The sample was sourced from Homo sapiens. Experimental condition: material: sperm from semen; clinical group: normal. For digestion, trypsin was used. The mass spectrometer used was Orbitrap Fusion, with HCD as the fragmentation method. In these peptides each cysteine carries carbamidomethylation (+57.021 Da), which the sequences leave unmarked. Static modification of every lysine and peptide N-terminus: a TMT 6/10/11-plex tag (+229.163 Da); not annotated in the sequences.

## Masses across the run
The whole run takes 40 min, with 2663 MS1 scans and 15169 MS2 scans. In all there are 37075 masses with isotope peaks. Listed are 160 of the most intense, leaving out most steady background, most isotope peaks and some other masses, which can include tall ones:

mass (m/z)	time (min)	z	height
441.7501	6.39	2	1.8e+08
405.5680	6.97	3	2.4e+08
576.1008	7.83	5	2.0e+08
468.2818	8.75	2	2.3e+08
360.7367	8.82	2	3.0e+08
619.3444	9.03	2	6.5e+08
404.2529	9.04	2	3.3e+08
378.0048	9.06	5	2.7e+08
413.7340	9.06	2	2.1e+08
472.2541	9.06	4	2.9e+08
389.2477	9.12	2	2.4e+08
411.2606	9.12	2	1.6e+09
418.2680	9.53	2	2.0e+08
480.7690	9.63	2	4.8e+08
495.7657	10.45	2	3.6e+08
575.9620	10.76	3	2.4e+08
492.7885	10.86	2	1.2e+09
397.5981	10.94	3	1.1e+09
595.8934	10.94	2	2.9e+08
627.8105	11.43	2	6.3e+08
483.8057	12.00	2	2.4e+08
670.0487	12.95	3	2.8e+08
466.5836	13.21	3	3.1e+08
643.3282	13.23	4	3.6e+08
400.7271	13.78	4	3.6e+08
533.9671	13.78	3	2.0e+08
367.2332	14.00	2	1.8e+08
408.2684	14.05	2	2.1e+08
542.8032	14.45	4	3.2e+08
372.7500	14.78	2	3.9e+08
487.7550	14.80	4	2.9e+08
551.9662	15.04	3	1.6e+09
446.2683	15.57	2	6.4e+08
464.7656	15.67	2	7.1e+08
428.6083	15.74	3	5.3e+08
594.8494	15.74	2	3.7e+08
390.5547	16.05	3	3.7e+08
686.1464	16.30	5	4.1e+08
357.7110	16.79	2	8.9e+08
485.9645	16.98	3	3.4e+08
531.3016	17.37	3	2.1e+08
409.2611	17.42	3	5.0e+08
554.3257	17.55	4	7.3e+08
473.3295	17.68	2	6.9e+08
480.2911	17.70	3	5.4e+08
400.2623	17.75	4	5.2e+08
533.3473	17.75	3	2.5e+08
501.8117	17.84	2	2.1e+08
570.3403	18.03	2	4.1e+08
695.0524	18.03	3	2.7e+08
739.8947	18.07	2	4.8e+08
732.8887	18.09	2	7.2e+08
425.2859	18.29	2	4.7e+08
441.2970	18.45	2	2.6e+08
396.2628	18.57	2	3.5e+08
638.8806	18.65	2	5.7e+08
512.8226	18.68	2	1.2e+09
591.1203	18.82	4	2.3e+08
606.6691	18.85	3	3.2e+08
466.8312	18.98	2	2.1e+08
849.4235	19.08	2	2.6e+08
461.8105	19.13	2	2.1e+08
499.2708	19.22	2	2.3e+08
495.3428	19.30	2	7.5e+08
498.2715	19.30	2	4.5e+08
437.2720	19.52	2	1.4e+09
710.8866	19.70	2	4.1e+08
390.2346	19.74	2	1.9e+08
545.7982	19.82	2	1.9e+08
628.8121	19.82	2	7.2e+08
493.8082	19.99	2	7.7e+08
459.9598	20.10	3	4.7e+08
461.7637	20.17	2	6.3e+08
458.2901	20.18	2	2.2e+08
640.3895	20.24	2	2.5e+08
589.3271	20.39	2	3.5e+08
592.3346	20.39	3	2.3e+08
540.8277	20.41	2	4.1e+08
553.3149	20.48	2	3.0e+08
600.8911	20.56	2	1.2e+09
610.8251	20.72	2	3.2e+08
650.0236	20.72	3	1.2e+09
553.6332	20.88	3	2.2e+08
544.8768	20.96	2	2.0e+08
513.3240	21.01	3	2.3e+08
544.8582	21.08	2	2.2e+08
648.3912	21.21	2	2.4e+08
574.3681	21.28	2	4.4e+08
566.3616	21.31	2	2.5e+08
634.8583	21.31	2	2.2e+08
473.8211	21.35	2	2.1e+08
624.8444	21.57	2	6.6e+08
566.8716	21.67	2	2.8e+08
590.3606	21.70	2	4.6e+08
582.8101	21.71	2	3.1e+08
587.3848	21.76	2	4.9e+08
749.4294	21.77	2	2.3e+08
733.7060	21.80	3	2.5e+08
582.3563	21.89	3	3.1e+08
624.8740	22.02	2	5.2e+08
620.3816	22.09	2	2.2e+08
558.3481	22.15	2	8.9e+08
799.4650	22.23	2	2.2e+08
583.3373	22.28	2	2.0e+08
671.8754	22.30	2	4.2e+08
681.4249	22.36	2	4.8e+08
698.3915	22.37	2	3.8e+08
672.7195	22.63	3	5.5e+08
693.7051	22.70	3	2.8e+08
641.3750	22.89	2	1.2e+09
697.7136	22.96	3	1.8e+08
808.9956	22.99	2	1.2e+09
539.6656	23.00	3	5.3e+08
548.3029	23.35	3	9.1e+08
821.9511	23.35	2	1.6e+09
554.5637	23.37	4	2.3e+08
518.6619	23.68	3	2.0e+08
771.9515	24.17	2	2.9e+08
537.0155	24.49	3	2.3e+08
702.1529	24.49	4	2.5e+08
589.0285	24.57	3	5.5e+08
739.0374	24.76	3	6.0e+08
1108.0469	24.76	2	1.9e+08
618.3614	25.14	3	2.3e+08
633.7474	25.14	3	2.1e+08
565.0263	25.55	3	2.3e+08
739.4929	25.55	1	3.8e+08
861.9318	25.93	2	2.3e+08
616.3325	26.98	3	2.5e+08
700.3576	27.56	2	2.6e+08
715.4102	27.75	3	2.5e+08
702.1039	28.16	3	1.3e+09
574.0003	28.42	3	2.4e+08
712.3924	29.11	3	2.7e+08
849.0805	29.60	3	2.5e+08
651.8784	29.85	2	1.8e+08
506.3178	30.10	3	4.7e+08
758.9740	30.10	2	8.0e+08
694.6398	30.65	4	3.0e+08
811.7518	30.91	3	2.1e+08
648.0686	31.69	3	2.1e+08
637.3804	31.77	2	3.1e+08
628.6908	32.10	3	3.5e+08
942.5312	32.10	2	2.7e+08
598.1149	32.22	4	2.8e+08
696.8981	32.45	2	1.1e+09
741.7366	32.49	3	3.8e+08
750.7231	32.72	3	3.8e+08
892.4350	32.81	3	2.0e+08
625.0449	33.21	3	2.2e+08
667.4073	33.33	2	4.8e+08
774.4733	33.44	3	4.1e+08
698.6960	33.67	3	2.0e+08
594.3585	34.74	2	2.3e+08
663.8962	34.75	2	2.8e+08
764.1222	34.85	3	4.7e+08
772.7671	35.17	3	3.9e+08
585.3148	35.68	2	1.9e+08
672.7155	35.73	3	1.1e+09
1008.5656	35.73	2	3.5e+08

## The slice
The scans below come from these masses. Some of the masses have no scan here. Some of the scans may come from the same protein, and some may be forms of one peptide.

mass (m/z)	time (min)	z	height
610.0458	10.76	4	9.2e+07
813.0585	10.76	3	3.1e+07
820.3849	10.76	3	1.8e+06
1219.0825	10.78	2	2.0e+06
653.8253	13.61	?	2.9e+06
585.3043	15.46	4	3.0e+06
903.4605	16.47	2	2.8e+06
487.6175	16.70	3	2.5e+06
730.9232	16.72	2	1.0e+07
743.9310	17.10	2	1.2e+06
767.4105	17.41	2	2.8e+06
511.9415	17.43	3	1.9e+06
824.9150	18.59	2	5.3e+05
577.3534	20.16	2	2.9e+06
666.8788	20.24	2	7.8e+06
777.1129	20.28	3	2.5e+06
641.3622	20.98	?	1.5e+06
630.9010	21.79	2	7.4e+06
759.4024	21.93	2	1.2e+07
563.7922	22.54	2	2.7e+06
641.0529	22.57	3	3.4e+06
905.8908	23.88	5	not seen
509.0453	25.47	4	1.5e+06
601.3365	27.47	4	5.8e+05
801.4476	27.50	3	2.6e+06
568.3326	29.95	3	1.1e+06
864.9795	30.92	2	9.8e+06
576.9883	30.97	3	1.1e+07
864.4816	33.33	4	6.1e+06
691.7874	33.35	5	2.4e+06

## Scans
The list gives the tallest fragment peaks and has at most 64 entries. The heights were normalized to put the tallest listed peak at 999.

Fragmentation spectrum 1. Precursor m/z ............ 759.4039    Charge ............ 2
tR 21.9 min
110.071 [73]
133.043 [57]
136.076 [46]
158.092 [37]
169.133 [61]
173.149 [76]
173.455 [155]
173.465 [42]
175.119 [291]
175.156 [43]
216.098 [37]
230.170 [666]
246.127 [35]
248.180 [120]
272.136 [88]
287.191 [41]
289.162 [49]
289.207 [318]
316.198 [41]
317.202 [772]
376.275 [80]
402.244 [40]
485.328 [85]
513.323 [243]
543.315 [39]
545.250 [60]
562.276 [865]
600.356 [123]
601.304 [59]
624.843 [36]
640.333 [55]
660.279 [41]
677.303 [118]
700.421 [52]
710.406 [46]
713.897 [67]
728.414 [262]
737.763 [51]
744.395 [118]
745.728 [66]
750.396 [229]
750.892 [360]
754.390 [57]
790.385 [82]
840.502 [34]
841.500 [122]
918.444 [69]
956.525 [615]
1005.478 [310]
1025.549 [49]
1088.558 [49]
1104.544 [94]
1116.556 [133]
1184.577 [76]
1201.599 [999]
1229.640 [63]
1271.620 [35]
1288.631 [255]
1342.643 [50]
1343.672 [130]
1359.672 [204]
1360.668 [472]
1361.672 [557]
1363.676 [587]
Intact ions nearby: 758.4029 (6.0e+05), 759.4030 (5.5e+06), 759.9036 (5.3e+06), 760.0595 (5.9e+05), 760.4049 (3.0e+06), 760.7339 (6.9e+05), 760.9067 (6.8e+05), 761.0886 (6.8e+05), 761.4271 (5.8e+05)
Putative peptide: SPVSQLDCLNR, very strong
Matched peaks: {"y1+ +R": 175.119, "y2+ +N": 289.162, "y3+ +L": 402.244, "y4+ +C": 562.276, "y5+ +D": 677.303, "y6+ +L": 790.385, "y7+ +Q": 918.444, "y8+ +S": 1005.478, "y9+ +V": 1104.544, "y10+ +P": 1201.599, "y10++": 601.304, "b1+ +S": 317.202, "b3+ +PV": 513.323, "b4+ +S": 600.356, "b5+ +Q": 728.414, "b6+ +L": 841.500, "b7+ +D": 956.525, "b8+ +C": 1116.556, "b9+ +L": 1229.640, "b10+ +N": 1343.672, "y1-NH3+": 158.092, "y2-NH3+": 272.136, "y4-NH3+": 545.250, "y5-NH3+": 660.279, "y10-NH3+": 1184.577, "b5-H2O+": 710.406, "a1+": 289.207, "a3+": 485.328, "a5+": 700.421, "a8+": 1088.558, "parent-H2O++": 750.396, "parent-NH3++": 750.892, "int(SQ)": 216.098, "int(PVSQLD)": 640.333, "C(cam) immonium": 133.043, "tag ion": 230.170}

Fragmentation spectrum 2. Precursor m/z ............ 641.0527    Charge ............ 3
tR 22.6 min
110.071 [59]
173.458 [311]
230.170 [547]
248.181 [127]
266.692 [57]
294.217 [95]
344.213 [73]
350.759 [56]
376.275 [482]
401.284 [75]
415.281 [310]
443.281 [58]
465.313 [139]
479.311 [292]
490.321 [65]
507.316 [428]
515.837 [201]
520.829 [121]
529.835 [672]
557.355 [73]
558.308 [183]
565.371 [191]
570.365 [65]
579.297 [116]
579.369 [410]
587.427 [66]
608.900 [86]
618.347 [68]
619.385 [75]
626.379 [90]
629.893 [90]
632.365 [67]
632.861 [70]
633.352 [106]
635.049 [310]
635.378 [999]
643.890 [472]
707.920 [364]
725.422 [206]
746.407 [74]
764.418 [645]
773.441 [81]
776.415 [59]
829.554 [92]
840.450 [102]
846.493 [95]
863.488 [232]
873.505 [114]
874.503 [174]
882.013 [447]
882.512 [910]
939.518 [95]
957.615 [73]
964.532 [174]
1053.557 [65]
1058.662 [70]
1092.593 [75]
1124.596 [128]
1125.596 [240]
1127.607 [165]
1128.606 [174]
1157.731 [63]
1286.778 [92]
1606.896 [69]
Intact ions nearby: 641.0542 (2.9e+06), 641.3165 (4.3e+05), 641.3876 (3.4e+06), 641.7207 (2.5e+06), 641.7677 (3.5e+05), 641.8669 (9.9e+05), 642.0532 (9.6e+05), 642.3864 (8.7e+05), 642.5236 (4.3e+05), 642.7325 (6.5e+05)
Putative peptide: KLEQTVEQMK, very strong
Matched peaks: {"y1+ +K": 376.275, "y2+ +M": 507.316, "y3+ +Q": 635.378, "y4+ +E": 764.418, "y5+ +V": 863.488, "y6+ +T": 964.532, "y7+ +Q": 1092.593, "b1+ +K": 587.427, "b1++": 294.217, "b2++ +L": 350.759, "b3+ +E": 829.554, "b3++": 415.281, "b4+ +Q": 957.615, "b4++": 479.311, "b5+ +T": 1058.662, "b5++": 529.835, "b6+ +V": 1157.731, "b6++": 579.369, "b7+ +E": 1286.778, "b7++": 643.890, "b8++ +Q": 707.920, "b9++ +M": 773.441, "y3-NH3+": 618.347, "y4-H2O+": 746.407, "b5-H2O++": 520.829, "b6-H2O++": 570.365, "parent-H2O+++": 635.049, "tag ion": 230.170}

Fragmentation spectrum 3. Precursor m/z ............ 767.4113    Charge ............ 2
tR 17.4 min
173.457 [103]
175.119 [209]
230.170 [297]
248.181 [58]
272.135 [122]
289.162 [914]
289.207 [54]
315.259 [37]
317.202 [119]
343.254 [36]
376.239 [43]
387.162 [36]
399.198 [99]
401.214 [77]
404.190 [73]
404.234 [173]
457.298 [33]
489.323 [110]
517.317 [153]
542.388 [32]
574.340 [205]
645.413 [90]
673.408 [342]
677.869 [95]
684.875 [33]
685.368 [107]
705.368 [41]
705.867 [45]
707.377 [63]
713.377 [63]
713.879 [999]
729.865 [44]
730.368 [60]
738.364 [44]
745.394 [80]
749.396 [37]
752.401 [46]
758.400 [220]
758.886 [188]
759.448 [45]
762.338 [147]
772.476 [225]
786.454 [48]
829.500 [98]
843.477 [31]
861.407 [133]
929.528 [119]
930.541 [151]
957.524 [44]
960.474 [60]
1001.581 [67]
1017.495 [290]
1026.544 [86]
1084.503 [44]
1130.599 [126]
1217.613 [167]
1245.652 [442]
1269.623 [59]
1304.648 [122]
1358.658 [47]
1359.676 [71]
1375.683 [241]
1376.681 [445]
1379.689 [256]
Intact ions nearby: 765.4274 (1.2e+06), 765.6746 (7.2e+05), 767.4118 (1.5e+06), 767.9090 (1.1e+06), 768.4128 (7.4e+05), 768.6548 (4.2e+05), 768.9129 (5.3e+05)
Putative peptide: SSIGVVGTAEDNR, very strong
Matched peaks: {"y1+ +R": 175.119, "y2+ +N": 289.162, "y3+ +D": 404.190, "y7+": 762.338, "y8+ +V": 861.407, "y9+ +V": 960.474, "y10+ +G": 1017.495, "y12+ +SI": 1217.613, "b1+ +S": 317.202, "b2+ +S": 404.234, "b3+ +I": 517.317, "b4+ +G": 574.340, "b5+ +V": 673.408, "b6+ +V": 772.476, "b7+ +G": 829.500, "b8+ +T": 930.541, "b9+ +A": 1001.581, "b11+ +ED": 1245.652, "y2-NH3+": 272.135, "y3-NH3+": 387.162, "a1+": 289.207, "a2+": 376.239, "a3+": 489.323, "a5+": 645.413, "parent-H2O++": 758.400, "parent-NH3++": 758.886, "tag ion": 230.170}

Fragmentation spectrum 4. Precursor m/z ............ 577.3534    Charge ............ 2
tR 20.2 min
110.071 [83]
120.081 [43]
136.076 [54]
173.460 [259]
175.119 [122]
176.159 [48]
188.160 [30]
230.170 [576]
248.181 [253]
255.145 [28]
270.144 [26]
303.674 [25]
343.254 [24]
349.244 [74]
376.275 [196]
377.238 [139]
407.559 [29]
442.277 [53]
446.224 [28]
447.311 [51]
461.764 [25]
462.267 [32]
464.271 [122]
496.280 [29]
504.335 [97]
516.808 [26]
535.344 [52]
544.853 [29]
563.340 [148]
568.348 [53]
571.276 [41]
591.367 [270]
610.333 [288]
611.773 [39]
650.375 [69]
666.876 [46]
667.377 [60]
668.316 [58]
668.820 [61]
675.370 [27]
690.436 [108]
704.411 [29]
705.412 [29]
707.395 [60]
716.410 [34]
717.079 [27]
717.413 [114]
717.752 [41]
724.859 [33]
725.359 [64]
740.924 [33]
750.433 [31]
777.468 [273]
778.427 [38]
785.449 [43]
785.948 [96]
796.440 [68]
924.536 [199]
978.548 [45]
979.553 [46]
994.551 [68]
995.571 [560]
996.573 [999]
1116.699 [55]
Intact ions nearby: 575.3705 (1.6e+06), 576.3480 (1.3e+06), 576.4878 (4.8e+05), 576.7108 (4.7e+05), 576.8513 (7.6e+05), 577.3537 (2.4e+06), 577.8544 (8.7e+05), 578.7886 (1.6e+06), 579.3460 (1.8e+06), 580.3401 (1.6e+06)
Putative peptide: FSVSGAK, very strong
Matched peaks: {"y1+ +K": 376.275, "y2+ +A": 447.311, "y3+ +G": 504.335, "y4+ +S": 591.367, "y5+ +V": 690.436, "y6+ +S": 777.468, "b1+ +F": 377.238, "b2+ +S": 464.271, "b3+ +V": 563.340, "b4+ +S": 650.375, "b5+ +G": 707.395, "b6+ +A": 778.427, "a1+": 349.244, "a3+": 535.344, "a6+": 750.433, "parent-H2O++": 568.348, "F immonium": 120.081, "tag ion": 230.170}

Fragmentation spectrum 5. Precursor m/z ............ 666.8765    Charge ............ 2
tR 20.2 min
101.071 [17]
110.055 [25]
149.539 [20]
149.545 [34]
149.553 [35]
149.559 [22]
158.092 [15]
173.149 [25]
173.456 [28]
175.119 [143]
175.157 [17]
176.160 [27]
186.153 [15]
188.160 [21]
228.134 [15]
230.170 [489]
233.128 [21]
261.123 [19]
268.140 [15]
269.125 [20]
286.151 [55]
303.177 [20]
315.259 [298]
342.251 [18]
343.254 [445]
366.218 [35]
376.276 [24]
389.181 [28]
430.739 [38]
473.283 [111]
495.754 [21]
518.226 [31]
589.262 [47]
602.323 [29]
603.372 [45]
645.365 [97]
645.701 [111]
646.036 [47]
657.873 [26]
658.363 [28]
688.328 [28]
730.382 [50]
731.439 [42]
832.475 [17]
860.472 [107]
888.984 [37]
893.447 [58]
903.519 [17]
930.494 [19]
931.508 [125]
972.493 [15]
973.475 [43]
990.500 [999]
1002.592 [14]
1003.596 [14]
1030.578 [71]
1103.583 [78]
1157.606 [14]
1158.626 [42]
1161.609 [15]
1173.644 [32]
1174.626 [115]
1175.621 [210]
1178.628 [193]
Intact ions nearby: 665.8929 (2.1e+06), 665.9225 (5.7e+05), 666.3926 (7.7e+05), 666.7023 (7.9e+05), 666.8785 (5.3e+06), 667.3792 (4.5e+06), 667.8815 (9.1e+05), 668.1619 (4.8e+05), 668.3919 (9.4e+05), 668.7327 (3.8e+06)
Putative peptide: LPYQEAVQR, very strong
Matched peaks: {"y1+ +R": 175.119, "y2+ +Q": 303.177, "y4+ +AV": 473.283, "y5+ +E": 602.323, "y6+ +Q": 730.382, "y7+ +Y": 893.447, "y8+ +P": 990.500, "y8++": 495.754, "b1+ +L": 343.254, "b3+ +PY": 603.372, "b5+ +QE": 860.472, "b6+ +A": 931.508, "b7+ +V": 1030.578, "b8+ +Q": 1158.626, "y1-NH3+": 158.092, "y2-NH3+": 286.151, "y8-H2O+": 972.493, "y8-NH3+": 973.475, "a1+": 315.259, "a5+": 832.475, "a6+": 903.519, "parent-H2O++": 657.873, "parent-NH3++": 658.363, "int(VQ)": 228.134, "int(PY-CO)": 233.128, "int(PY)": 261.123, "int(PYQ)": 389.181, "int(PYQE)": 518.226, "int(PYQEA)": 589.262, "int(PYQEAV)": 688.328, "Q immonium": 101.071, "tag ion": 230.170}

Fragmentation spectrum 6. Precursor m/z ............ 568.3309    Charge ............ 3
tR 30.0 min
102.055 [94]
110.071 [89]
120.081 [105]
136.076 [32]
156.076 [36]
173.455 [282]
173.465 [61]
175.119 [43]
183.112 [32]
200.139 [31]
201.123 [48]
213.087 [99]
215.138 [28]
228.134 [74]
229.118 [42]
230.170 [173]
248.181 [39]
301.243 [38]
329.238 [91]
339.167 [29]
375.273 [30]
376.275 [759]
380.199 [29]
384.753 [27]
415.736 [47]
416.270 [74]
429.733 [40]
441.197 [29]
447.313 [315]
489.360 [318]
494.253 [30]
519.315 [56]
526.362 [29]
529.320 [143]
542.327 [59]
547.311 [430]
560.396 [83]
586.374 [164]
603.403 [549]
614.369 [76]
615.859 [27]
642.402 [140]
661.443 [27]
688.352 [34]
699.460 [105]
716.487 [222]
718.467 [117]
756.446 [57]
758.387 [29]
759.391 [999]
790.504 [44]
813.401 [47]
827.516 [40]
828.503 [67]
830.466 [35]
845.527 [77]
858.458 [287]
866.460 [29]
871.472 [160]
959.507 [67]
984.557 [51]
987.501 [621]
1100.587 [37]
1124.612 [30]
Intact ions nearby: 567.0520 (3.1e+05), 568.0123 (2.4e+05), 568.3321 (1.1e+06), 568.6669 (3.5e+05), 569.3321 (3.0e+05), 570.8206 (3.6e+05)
Putative peptide: VSMPDVELNLK, very strong
Matched peaks: {"y1+ +K": 376.275, "y2+ +L": 489.360, "y3+ +N": 603.403, "y4+ +L": 716.487, "y5+ +E": 845.527, "b1+ +V": 329.238, "b2+ +S": 416.270, "b3+ +M": 547.311, "b5+ +PD": 759.391, "b6+ +V": 858.458, "b7+ +E": 987.501, "b8+ +L": 1100.587, "y3-NH3+": 586.374, "y4-NH3+": 699.460, "y5-H2O+": 827.516, "y5-NH3+": 828.503, "a1+": 301.243, "a3+": 519.315, "a6+": 830.466, "a7+": 959.507, "int(LN-CO)": 200.139, "int(VE-CO)": 201.123, "int(PD)": 213.087, "int(LN)": 228.134, "int(VE)": 229.118, "int(PDVE)": 441.197, "E immonium": 102.055, "tag ion": 230.170}

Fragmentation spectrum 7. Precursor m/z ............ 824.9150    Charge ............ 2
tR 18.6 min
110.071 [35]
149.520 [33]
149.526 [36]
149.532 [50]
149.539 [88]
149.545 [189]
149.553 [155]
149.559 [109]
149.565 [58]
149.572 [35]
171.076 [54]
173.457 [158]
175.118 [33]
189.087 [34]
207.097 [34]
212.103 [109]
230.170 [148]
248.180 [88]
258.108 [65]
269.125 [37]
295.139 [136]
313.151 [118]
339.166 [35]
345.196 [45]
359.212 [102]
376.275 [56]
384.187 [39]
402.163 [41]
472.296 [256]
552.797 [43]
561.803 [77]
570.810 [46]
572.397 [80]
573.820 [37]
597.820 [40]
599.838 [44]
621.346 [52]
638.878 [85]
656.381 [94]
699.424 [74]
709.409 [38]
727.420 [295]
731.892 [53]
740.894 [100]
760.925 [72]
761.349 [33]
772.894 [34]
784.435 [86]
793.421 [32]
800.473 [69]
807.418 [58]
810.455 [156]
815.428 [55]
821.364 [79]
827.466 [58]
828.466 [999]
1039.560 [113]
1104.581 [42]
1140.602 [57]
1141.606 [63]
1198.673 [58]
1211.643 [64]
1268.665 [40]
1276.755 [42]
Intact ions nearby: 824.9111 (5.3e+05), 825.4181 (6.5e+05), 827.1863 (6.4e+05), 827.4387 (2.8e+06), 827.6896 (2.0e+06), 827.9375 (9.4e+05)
Putative peptide: ELPSATPNTAGSSST, very strong
Matched peaks: {"y2+ +ST": 207.097, "y9+": 821.364, "b1+ +E": 359.212, "b2+ +L": 472.296, "b4+ +PS": 656.381, "b5+ +A": 727.420, "b6+ +T": 828.466, "b8+ +PN": 1039.560, "b9+ +T": 1140.602, "b10+ +A": 1211.643, "b11+ +G": 1268.665, "y2-H2O+": 189.087, "b5-H2O+": 709.409, "b6-H2O+": 810.455, "a5+": 699.424, "a6+": 800.473, "int(PN)": 212.103, "int(TPN-H2O)": 295.139, "int(TPN)": 313.151, "int(ATPN)": 384.187, "tag ion": 230.170, "b9+ M+1": 1141.606}

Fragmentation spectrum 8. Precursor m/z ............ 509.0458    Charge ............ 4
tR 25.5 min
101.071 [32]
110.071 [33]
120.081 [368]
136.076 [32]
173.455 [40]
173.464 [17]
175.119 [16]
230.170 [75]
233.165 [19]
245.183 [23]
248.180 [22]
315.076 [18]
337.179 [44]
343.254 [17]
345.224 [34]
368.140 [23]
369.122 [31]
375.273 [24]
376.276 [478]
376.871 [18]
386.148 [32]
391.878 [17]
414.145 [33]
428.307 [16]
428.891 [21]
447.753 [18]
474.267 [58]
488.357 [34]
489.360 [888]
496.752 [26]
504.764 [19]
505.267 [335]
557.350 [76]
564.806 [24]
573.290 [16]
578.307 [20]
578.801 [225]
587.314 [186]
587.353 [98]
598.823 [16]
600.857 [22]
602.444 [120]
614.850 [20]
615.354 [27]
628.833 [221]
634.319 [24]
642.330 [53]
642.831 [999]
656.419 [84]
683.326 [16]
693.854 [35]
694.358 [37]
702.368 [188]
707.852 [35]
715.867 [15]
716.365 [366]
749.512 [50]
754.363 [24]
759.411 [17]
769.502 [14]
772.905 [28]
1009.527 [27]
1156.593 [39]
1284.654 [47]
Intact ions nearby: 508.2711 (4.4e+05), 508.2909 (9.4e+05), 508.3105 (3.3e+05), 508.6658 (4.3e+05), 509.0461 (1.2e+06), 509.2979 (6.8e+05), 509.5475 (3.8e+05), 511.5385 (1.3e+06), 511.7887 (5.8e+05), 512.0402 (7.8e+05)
Putative peptide: IHREEDFQFILK, very strong
Matched peaks: {"y1+ +K": 376.276, "y2+ +L": 489.360, "y2++": 245.183, "y3+ +I": 602.444, "y4+ +F": 749.512, "b1+ +I": 343.254, "b5++": 447.753, "b6+ +D": 1009.527, "b6++": 505.267, "b6+++": 337.179, "b7+ +F": 1156.593, "b7++": 578.801, "b8+ +Q": 1284.654, "b8++": 642.831, "b8+++": 428.891, "b9++ +F": 716.365, "b10++ +I": 772.905, "b6-NH3++": 496.752, "b8-NH3++": 634.319, "b9-NH3++": 707.852, "Q immonium": 101.071, "H immonium": 110.071, "F immonium": 120.081, "tag ion": 230.170}

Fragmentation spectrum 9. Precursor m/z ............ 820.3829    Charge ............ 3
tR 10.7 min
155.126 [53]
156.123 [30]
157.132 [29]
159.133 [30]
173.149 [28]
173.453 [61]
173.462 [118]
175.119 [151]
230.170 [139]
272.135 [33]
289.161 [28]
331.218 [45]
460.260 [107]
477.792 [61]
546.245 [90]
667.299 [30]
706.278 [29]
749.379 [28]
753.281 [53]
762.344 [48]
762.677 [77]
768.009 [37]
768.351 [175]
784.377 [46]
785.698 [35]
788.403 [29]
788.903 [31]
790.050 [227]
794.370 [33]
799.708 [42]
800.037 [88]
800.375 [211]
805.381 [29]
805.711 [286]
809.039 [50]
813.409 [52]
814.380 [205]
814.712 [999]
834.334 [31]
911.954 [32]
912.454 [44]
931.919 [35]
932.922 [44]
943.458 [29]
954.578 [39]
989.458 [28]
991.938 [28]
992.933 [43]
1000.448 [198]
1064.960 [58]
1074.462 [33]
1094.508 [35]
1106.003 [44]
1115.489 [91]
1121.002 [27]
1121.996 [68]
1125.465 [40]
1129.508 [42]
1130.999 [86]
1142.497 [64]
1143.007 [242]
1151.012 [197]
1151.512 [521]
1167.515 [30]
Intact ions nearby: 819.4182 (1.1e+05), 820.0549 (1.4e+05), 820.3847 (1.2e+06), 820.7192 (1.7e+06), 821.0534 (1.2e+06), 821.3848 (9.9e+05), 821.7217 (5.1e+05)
Putative peptide: unknown

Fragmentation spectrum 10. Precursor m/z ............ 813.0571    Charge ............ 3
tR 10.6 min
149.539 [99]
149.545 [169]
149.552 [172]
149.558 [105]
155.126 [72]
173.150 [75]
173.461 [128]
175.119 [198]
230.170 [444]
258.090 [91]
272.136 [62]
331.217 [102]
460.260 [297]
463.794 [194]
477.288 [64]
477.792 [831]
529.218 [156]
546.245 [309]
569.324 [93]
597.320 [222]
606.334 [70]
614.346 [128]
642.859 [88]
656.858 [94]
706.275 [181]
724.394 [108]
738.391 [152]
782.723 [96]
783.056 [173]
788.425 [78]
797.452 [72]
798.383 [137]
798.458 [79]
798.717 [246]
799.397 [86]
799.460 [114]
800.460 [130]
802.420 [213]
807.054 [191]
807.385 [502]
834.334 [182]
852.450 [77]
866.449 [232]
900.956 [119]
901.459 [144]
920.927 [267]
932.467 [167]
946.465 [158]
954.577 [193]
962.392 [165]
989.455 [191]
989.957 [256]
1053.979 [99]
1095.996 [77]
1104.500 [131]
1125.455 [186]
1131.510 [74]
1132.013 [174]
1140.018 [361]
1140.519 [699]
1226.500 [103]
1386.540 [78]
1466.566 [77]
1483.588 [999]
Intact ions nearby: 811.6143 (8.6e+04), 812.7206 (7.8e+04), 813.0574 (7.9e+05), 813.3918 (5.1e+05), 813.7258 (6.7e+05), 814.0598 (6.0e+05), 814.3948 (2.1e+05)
Putative peptide: TEHKPCTYQQCPCNR, very strong
Matched peaks: {"y1+ +R": 175.119, "y4+ +PCN": 546.245, "y5+ +C": 706.275, "y6+ +Q": 834.334, "y7+ +Q": 962.392, "y8+ +Y": 1125.455, "y9+ +T": 1226.500, "y10+ +C": 1386.540, "y11+ +P": 1483.588, "y12++ +K": 920.927, "y13++ +H": 989.455, "y14++ +E": 1053.979, "b1+ +T": 331.217, "b2+ +E": 460.260, "b3+ +H": 597.320, "b4+ +K": 954.577, "b4++": 477.792, "b6++ +PC": 606.334, "b7++ +T": 656.858, "b8++ +Y": 738.391, "b9++ +Q": 802.420, "b10++ +Q": 866.449, "b11++ +C": 946.465, "y2-NH3+": 272.136, "y4-NH3+": 529.218, "y11-NH3+": 1466.566, "a3+": 569.324, "parent-H2O+++": 807.054, "parent-NH3+++": 807.385, "int(PC)": 258.090, "tag ion": 230.170, "y13++ M+1": 989.957}

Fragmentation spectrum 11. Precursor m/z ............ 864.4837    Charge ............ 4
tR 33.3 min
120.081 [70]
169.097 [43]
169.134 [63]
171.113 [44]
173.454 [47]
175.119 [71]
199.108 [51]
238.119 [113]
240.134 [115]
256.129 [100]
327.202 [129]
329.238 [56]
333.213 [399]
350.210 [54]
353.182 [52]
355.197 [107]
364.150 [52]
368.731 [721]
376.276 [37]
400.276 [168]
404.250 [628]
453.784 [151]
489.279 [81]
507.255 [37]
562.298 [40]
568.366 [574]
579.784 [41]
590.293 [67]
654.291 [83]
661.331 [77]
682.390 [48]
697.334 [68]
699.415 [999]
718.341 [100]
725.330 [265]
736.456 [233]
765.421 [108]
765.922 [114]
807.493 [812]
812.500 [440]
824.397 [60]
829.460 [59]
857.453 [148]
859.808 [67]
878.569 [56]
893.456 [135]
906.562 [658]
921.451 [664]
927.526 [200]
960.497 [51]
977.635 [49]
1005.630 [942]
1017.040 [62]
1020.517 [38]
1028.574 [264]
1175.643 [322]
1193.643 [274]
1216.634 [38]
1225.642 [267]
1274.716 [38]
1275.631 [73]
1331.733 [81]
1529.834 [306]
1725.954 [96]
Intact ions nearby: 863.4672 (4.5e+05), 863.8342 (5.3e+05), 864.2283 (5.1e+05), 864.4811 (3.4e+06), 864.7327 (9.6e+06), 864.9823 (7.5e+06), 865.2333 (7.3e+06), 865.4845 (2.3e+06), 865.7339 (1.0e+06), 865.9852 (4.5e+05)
Putative peptide: VAPAPAAVVPPTGPGM[Oxidation]APVPTGVFTDIPISNIR, very strong
Matched peaks: {"y1+ +R": 175.119, "y4+ +SNI": 489.279, "y6+ +PI": 699.415, "y6++": 350.210, "y7+ +I": 812.500, "y8+ +D": 927.526, "y9+ +T": 1028.574, "y10+ +F": 1175.643, "y11+ +V": 1274.716, "y12+ +G": 1331.733, "y14+ +PT": 1529.834, "y14++": 765.421, "y16+ +PV": 1725.954, "y24++": 1225.642, "b1+ +V": 329.238, "b2+ +A": 400.276, "b4+ +PA": 568.366, "b6+ +PA": 736.456, "b7+ +A": 807.493, "b8+ +V": 906.562, "b9+ +V": 1005.630, "y6-NH3+": 682.390, "y24-CH4SO++": 1193.643, "y24-H2O++": 1216.634, "a8+": 878.569, "a9+": 977.635, "int(AP)": 169.097, "int(AV)": 171.113, "int(PT)": 199.108, "int(PTG-H2O)": 238.119, "int(APA)": 240.134, "int(PTG)": 256.129, "int(PPTG)": 353.182, "int(VPTG)": 355.197, "int(FTD)": 364.150, "int(PPTGPG)": 507.255, "F immonium": 120.081, "y14++ M+1": 765.922}

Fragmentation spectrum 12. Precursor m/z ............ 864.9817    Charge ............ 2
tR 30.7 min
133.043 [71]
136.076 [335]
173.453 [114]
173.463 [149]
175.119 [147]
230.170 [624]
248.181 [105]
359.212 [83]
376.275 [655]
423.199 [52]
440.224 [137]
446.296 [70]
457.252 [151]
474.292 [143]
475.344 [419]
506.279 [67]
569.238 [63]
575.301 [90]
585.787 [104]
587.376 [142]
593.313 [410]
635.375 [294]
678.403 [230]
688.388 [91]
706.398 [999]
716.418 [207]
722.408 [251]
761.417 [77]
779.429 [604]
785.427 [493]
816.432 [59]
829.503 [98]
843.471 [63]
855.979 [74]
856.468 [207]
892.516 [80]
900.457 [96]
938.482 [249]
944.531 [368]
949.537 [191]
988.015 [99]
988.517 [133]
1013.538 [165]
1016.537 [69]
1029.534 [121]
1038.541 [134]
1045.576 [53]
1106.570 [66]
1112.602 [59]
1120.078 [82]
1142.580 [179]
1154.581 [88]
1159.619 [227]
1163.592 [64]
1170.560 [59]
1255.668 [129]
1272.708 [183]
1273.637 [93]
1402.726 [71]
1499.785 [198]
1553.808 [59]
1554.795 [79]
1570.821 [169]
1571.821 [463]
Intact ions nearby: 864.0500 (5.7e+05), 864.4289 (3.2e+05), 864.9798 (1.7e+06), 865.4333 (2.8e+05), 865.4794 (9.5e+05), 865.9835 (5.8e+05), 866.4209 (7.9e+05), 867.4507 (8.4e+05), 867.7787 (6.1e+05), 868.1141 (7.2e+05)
Putative peptide: PFLELDTNLPANR, very strong
Matched peaks: {"y1+ +R": 175.119, "y4+ +PAN": 457.252, "y7+ +TNL": 785.427, "y8+ +D": 900.457, "y9+ +L": 1013.538, "y10+ +E": 1142.580, "y11+ +L": 1255.668, "y12+ +F": 1402.726, "b2+ +PF": 474.292, "b3+ +L": 587.376, "b4+ +E": 716.418, "b5+ +L": 829.503, "b6+ +D": 944.531, "b7+ +T": 1045.576, "b8+ +N": 1159.619, "b9+ +L": 1272.708, "y4-NH3+": 440.224, "a2+": 446.296, "parent-H2O++": 855.979, "parent-NH3++": 856.468, "tag ion": 230.170}

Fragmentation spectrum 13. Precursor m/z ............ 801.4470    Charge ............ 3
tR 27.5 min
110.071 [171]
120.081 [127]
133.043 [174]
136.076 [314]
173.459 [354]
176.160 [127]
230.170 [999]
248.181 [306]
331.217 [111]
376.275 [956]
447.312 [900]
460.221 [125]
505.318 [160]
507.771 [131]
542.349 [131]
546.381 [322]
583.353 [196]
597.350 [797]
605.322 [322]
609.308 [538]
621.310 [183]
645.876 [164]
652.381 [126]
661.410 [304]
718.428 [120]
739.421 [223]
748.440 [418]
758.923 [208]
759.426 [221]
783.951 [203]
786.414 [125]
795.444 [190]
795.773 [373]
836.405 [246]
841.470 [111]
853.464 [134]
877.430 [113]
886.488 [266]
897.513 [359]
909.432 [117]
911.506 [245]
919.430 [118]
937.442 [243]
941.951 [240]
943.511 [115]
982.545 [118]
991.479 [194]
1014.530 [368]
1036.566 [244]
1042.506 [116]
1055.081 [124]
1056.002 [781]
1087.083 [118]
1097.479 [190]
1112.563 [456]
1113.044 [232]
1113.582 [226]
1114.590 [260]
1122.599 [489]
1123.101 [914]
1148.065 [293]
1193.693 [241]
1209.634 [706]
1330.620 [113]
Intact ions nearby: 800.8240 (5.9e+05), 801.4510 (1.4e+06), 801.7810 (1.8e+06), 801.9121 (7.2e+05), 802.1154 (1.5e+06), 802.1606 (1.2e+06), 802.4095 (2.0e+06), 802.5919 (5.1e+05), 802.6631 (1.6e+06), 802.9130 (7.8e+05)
Putative peptide: TYDLNKPPEFSFEK, very strong
Matched peaks: {"y1+ +K": 376.275, "y2+ +E": 505.318, "y3+ +F": 652.381, "y4+ +S": 739.421, "y5+ +F": 886.488, "y8+ +PPE": 1209.634, "y8++": 605.322, "y9++ +K": 783.951, "y11++ +LN": 897.513, "y13++ +YD": 1036.566, "b1+ +T": 331.217, "b3+ +YD": 609.308, "b6+ +LNK": 1193.693, "b6++": 597.350, "b7++ +P": 645.876, "b9++ +PE": 758.923, "parent-H2O+++": 795.444, "parent-NH3+++": 795.773, "F immonium": 120.081, "Y immonium": 136.076, "tag ion": 230.170, "b9++ M+1": 759.426}
Likely also present: DEFTNTCPSDKEVEIAYSDVAK [z=4] - y2+ 447.312, y3+ 546.381, b3+ 621.310, y4+ 661.410, y5+ 748.440, y6+ 911.506, b6+ 937.442, y7+ 982.545, b7+ 1097.479

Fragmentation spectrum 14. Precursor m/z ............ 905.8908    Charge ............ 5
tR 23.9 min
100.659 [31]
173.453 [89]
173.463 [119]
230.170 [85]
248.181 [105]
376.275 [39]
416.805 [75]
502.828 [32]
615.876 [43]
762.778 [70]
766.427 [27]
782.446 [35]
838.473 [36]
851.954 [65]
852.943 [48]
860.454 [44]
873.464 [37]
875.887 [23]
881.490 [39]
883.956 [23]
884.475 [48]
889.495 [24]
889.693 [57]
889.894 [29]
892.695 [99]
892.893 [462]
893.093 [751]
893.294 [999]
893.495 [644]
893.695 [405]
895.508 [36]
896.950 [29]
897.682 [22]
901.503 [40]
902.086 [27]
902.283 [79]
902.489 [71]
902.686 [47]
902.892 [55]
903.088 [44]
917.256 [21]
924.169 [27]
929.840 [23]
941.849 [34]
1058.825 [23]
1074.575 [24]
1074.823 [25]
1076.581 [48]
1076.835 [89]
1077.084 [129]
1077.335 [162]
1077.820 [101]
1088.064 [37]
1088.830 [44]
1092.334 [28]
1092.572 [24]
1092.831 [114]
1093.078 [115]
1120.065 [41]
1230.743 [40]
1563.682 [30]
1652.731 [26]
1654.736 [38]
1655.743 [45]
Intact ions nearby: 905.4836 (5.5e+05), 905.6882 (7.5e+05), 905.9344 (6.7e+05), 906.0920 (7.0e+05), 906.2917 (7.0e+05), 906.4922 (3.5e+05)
Putative peptide: SLEEATPSKEGDILKPEEETM[Oxidation]EFPEGDKVK via the M+1 peak, weak
Matched peaks: {"y1+ +K": 376.275, "y3++ +KV": 416.805, "y5++ +GD": 502.828, "y7+ +PE": 1230.743, "y7++": 615.876, "y15++": 1120.065, "b6+": 860.454, "b12++": 851.954, "b15+++ +ILK": 762.778, "b19+++": 924.169, "y15-CH4SO++": 1088.064, "parent-CH4SO^5": 892.893, "parent-H2O^5": 902.086, "parent-NH3^5": 902.283, "tag ion": 230.170, "parent-CH4SO^5 M+1": 893.093, "parent-CH4SO^5 M+2": 893.294, "parent-CH4SO^5 M+3": 893.495, "parent-NH3^5 M+1": 902.489, "parent-NH3^5 M+2": 902.686, "parent-NH3^5 M+3": 902.892}

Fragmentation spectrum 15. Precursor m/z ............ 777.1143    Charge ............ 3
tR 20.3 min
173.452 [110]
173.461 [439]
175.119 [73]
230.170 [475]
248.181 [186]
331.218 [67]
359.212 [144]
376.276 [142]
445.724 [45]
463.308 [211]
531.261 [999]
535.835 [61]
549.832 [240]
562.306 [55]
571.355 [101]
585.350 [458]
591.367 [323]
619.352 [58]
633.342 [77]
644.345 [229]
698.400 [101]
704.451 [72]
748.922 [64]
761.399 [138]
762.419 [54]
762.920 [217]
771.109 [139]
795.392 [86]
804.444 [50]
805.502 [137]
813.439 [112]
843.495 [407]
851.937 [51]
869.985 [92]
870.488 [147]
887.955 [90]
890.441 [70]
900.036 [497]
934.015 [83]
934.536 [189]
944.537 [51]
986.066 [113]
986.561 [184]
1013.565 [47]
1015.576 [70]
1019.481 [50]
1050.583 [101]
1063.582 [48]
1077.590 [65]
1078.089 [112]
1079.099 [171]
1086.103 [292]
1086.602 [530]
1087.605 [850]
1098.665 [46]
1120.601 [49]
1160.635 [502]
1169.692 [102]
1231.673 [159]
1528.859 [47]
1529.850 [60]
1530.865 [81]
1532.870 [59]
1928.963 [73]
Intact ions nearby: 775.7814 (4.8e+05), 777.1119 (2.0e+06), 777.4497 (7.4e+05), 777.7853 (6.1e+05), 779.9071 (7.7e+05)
Putative peptide: EGDIPKAPEETIQSK, very strong
Matched peaks: {"y1+ +K": 376.276, "y2+ +S": 463.308, "y3+ +Q": 591.367, "y4+ +I": 704.451, "y5+ +T": 805.502, "y6+ +E": 934.536, "y7+ +E": 1063.582, "y8+ +P": 1160.635, "y9+ +A": 1231.673, "y11++ +PK": 843.495, "y12++ +I": 900.036, "y14++ +GD": 986.066, "b1+ +E": 359.212, "b3+ +GD": 531.261, "b4+ +I": 644.345, "b6+ +PK": 1098.665, "b6++": 549.832, "b7+ +A": 1169.692, "b7++": 585.350, "b9++ +PE": 698.400, "b10++ +E": 762.920, "b11++ +T": 813.439, "b12++ +I": 869.985, "b13++ +Q": 934.015, "b11-H2O++": 804.444, "a1+": 331.218, "parent-H2O+++": 771.109, "tag ion": 230.170, "b12++ M+1": 870.488, "y14++ M+1": 986.561}

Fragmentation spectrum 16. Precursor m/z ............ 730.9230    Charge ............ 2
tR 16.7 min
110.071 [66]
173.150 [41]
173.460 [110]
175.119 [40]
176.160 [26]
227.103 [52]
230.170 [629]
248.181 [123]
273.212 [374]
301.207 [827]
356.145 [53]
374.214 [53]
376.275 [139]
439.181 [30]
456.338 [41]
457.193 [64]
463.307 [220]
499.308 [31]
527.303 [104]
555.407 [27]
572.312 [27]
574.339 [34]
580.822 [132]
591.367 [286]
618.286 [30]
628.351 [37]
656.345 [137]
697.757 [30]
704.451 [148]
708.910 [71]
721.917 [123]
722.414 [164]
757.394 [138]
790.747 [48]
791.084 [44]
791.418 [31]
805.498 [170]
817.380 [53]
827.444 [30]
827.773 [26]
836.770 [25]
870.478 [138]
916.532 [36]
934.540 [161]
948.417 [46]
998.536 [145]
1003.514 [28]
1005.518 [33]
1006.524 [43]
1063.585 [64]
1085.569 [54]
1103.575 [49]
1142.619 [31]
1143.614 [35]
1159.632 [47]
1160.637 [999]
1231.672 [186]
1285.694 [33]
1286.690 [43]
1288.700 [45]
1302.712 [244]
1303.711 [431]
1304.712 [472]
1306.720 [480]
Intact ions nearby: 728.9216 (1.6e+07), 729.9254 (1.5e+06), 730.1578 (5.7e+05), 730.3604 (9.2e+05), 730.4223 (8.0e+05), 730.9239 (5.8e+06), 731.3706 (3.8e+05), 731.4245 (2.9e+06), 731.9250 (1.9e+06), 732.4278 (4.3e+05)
Compared with scan 15, the neutral mass is about 868.49 Da lighter. Shared peaks include that scan's y1+, y2+, y3+, y4+, y5+, y6+, y7+ and y8+. Moved by the same mass: that scan's b7+ to 301.207 (b1+ here).
Putative peptide: APEETIQSK, very strong
Matched peaks: {"y1+ +K": 376.275, "y2+ +S": 463.307, "y3+ +Q": 591.367, "y4+ +I": 704.451, "y5+ +T": 805.498, "y6+ +E": 934.540, "y7+ +E": 1063.585, "y8+ +P": 1160.637, "y8++": 580.822, "b1+ +A": 301.207, "b3+ +PE": 527.303, "b4+ +E": 656.345, "b5+ +T": 757.394, "b6+ +I": 870.478, "b7+ +Q": 998.536, "b8+ +S": 1085.569, "y3-NH3+": 574.339, "y6-H2O+": 916.532, "y8-H2O+": 1142.619, "y8-NH3+": 1143.614, "y8-NH3++": 572.312, "a1+": 273.212, "a3+": 499.308, "a4+": 628.351, "parent-H2O++": 721.917, "parent-NH3++": 722.414, "int(PE)": 227.103, "int(PEE)": 356.145, "int(PEET)": 457.193, "tag ion": 230.170}

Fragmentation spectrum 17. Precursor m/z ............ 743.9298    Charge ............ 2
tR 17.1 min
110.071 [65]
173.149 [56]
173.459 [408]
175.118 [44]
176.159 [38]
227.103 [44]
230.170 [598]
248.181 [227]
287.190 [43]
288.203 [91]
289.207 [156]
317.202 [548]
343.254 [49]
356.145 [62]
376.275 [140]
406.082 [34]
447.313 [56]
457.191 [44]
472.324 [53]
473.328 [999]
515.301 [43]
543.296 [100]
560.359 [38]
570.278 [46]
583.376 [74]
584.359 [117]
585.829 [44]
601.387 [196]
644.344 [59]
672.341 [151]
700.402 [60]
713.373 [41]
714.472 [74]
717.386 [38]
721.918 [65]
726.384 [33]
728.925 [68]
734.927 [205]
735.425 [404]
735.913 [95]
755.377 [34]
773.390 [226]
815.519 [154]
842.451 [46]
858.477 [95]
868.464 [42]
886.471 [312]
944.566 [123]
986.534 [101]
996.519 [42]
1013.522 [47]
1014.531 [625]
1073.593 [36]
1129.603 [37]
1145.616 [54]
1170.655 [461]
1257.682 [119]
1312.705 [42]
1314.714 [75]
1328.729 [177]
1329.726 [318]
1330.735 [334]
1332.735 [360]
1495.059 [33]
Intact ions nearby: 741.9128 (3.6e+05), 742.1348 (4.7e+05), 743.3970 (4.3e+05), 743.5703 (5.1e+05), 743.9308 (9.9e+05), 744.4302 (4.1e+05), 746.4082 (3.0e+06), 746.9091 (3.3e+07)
Putative peptide: SPEETIQPK, very strong
Matched peaks: {"y1+ +K": 376.275, "y2+ +P": 473.328, "y3+ +Q": 601.387, "y4+ +I": 714.472, "y5+ +T": 815.519, "y6+ +E": 944.566, "y7+ +E": 1073.593, "y8+ +P": 1170.655, "y8++": 585.829, "b1+ +S": 317.202, "b3+ +PE": 543.296, "b4+ +E": 672.341, "b5+ +T": 773.390, "b6+ +I": 886.471, "b7+ +Q": 1014.531, "y3-H2O+": 583.376, "y3-NH3+": 584.359, "b5-H2O+": 755.377, "b6-H2O+": 868.464, "b7-H2O+": 996.519, "a1+": 289.207, "a3+": 515.301, "a4+": 644.344, "a6+": 858.477, "a7+": 986.534, "parent-H2O++": 734.927, "parent-NH3++": 735.425, "int(PE)": 227.103, "int(PEE)": 356.145, "int(PEET)": 457.191, "int(PEETI)": 570.278, "tag ion": 230.170}

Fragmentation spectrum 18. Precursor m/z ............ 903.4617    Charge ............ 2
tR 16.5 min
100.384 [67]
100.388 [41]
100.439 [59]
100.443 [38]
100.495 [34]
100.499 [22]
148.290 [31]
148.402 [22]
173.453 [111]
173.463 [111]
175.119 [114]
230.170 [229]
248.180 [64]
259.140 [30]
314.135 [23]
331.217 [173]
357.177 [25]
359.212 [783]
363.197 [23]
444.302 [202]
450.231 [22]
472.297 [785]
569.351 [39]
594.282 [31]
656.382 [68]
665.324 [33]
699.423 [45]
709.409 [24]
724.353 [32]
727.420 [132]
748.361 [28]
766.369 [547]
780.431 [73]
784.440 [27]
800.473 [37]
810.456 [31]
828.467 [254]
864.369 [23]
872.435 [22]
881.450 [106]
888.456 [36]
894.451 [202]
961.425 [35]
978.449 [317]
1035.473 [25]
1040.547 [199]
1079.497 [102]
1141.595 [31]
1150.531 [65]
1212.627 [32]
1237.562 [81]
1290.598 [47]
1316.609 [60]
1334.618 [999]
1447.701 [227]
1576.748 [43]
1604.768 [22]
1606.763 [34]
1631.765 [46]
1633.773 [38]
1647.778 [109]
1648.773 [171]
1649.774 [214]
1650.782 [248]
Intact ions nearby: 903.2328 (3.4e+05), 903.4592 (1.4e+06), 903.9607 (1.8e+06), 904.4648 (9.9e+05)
Compared with scan 7, this peptide measures about 157.09 Da heavier. Recurring here: that scan's b1+, b2+, b4+, b5+ and b6+. Moved by the same mass: scan 7's y9+ to 978.449 (y10+ here).
Putative peptide: ELPSATPN[Deamidated]TAGSSSTR, very strong
Matched peaks: {"y1+ +R": 175.119, "y3+ +ST": 363.197, "y4+ +S": 450.231, "y6+ +GS": 594.282, "y7+ +A": 665.324, "y8+ +T": 766.369, "y10+ +PN[Deamidated]": 978.449, "y11+ +T": 1079.497, "y12+ +A": 1150.531, "y13+ +S": 1237.562, "y14+ +P": 1334.618, "y15+ +L": 1447.701, "y15++": 724.353, "b1+ +E": 359.212, "b2+ +L": 472.297, "b3+ +P": 569.351, "b4+ +S": 656.382, "b5+ +A": 727.420, "b6+ +T": 828.467, "b8+ +PN[Deamidated]": 1040.547, "b9+ +T": 1141.595, "b10+ +A": 1212.627, "y2-NH3+": 259.140, "y8-H2O+": 748.361, "y9-NH3+": 864.369, "y10-NH3+": 961.425, "y14-H2O+": 1316.609, "b5-H2O+": 709.409, "b6-H2O+": 810.456, "a1+": 331.217, "a2+": 444.302, "a5+": 699.423, "a6+": 800.473, "parent-H2O++": 894.451, "int(TPN[Deamidated])": 314.135, "int(PSAT)": 357.177, "tag ion": 230.170}

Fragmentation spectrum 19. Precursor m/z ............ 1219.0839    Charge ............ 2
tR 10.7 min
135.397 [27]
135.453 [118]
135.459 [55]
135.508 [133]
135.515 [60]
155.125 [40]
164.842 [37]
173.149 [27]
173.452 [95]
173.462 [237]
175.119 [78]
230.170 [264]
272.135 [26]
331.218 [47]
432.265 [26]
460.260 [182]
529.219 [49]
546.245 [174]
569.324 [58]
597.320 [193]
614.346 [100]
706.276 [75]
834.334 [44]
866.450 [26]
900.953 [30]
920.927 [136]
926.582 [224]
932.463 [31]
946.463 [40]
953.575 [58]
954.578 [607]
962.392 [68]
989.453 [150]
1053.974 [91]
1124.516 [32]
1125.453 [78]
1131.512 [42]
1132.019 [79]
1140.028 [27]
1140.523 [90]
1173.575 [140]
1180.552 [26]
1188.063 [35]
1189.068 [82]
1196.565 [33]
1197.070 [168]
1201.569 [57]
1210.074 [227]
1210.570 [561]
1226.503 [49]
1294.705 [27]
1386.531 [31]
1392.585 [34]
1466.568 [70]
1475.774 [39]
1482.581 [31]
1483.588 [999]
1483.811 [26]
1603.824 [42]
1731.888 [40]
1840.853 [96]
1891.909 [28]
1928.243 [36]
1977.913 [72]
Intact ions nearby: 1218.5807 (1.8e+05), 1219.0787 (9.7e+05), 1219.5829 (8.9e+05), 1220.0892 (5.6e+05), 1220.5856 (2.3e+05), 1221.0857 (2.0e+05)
The same neutral mass as scan 10, at another charge and at about the same time. Shared peaks include scan 10's y7+, y8+, y9+, y10+, y11+, y12++, y13++ and y14++.
Putative peptide: TEHKPCTYQQCPCNR, very strong
Matched peaks: {"y1+ +R": 175.119, "y4+ +PCN": 546.245, "y5+ +C": 706.276, "y6+ +Q": 834.334, "y7+ +Q": 962.392, "y8+ +Y": 1125.453, "y9+ +T": 1226.503, "y10+ +C": 1386.531, "y11+ +P": 1483.588, "y12+ +K": 1840.853, "y12++": 920.927, "y13+ +H": 1977.913, "y13++": 989.453, "y14++ +E": 1053.974, "b1+ +T": 331.218, "b2+ +E": 460.260, "b3+ +H": 597.320, "b4+ +K": 954.578, "b8+": 1475.774, "b9+ +Q": 1603.824, "b10+ +Q": 1731.888, "b10++": 866.450, "b11+ +C": 1891.909, "b11++": 946.463, "b14++ +PCN": 1132.019, "y2-NH3+": 272.135, "y4-NH3+": 529.219, "y11-NH3+": 1466.568, "b7-H2O+": 1294.705, "a2+": 432.265, "a3+": 569.324, "a4+": 926.582, "parent-H2O++": 1210.074, "parent-NH3++": 1210.570, "tag ion": 230.170}

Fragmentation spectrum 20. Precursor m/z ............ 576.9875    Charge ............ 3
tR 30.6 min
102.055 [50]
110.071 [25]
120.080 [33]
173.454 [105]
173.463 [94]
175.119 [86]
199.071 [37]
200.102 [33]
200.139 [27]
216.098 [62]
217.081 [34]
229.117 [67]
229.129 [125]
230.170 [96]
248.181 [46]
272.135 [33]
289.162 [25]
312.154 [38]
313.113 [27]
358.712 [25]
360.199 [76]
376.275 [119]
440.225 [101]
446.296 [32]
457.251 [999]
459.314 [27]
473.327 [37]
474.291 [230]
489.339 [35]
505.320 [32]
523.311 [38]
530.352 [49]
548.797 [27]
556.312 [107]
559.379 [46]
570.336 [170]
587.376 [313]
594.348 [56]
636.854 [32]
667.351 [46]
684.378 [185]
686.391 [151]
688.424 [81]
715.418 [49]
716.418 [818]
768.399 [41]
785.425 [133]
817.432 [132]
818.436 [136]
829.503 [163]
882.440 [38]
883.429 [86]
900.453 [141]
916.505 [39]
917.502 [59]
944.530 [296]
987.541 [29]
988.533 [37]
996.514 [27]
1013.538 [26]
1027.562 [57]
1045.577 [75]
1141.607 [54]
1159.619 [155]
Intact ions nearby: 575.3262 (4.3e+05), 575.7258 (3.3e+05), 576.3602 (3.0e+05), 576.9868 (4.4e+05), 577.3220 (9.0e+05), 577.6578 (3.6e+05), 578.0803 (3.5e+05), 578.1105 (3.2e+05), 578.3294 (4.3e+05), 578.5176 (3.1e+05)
The same neutral mass as scan 12, at another charge and at about the same time. Shared peaks include that scan's b6+, b7+, b8+, y1+, y4+, y7+, y8+ and y9+.
Putative peptide: PFLELDTNLPANR, very strong
Matched peaks: {"y1+ +R": 175.119, "y2+ +N": 289.162, "y3+ +A": 360.199, "y4+ +P": 457.251, "y4++": 229.129, "y5+ +L": 570.336, "y6+ +N": 684.378, "y7+ +T": 785.425, "y8+ +D": 900.453, "y9+ +L": 1013.538, "b2+ +PF": 474.291, "b3+ +L": 587.376, "b4+ +E": 716.418, "b5+ +L": 829.503, "b6+ +D": 944.530, "b7+ +T": 1045.577, "b8+ +N": 1159.619, "y2-NH3+": 272.135, "y4-NH3+": 440.225, "y6-NH3+": 667.351, "y7-NH3+": 768.399, "y8-H2O+": 882.440, "y8-NH3+": 883.429, "y9-NH3+": 996.514, "b7-H2O+": 1027.562, "b8-H2O+": 1141.607, "a2+": 446.296, "a3+": 559.379, "a4+": 688.424, "int(DT-H2O)": 199.071, "int(TN)": 216.098, "int(DT)": 217.081, "int(LD)": 229.117, "E immonium": 102.055, "F immonium": 120.080, "tag ion": 230.170}

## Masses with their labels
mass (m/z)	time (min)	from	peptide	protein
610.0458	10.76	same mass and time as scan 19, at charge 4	TEHKPCTYQQCPCNR	MENT
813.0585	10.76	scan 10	TEHKPCTYQQCPCNR	MENT
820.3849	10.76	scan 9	unassigned	-
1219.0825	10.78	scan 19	TEHKPCTYQQCPCNR	MENT
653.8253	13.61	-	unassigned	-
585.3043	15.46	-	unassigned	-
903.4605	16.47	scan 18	ELPSATPN[Deamidated]TAGSSSTR	MENT
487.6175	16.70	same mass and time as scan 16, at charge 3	APEETIQSK	TXNDC2
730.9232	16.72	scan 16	APEETIQSK	TXNDC2
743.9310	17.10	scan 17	SPEETIQPK	TXNDC2
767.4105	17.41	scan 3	SSIGVVGTAEDNR	DDT (or a close relative)
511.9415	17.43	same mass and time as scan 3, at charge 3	SSIGVVGTAEDNR	DDT (or a close relative)
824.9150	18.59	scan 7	ELPSATPNTAGSSST	MENT
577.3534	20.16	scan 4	FSVSGAK	AHNAK
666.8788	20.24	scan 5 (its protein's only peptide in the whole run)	LPYQEAVQR	MAN2C1 (rests on one peptide)
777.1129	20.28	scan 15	EGDIPKAPEETIQSK	TXNDC2
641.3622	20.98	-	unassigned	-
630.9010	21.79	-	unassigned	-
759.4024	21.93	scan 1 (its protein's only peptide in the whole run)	SPVSQLDCLNR	TLE1 (or a close relative) (rests on one peptide)
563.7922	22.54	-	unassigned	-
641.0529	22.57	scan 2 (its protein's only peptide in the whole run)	KLEQTVEQMK	CALCOCO2 (rests on one peptide)
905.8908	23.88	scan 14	SLEEATPSKEGDILKPEEETM[Oxidation]EFPEGDKVK via the M+1 peak (uncertain)	TXNDC2, if the peptide is right
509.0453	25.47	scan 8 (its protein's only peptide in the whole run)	IHREEDFQFILK	HID1 (rests on one peptide)
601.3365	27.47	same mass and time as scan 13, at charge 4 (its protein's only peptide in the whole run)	TYDLNKPPEFSFEK	PRKG2 (rests on one peptide)
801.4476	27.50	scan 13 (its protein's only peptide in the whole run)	TYDLNKPPEFSFEK	PRKG2 (rests on one peptide)
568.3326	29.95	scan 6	VSMPDVELNLK	AHNAK
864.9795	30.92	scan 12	PFLELDTNLPANR	DDT (or a close relative)
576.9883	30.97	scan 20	PFLELDTNLPANR	DDT (or a close relative)
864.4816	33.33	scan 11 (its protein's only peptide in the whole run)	VAPAPAAVVPPTGPGM[Oxidation]APVPTGVFTDIPISNIR	DLAT (rests on one peptide)
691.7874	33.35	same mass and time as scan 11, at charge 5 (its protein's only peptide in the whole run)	VAPAPAAVVPPTGPGM[Oxidation]APVPTGVFTDIPISNIR	DLAT (rests on one peptide)

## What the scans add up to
- Scans 3, 12 and 20: 2 peptides of D-dopachrome decarboxylase (DDT, P30046). These scans cover residues 2-14 and 63-75 of its 118 residues. Each could also come from a close relative.
- Scans 4 and 6: 2 peptides of Neuroblast differentiation-associated protein AHNAK (AHNAK, Q09666). These scans cover residues 439-445 and 3415-3425 of its 5890 residues.
- Scans 7, 10, 18 and 19: 3 peptides of Protein MENT (MENT, Q9BUN1). These scans cover residues 123-138 and 243-257 of its 341 residues.
- Scans 15, 16 and 17: 3 peptides of Thioredoxin domain-containing protein 2 (TXNDC2, Q86VQ3). These scans cover residues 116-130 and 242-250 of its 553 residues. Scan 14 may belong here too.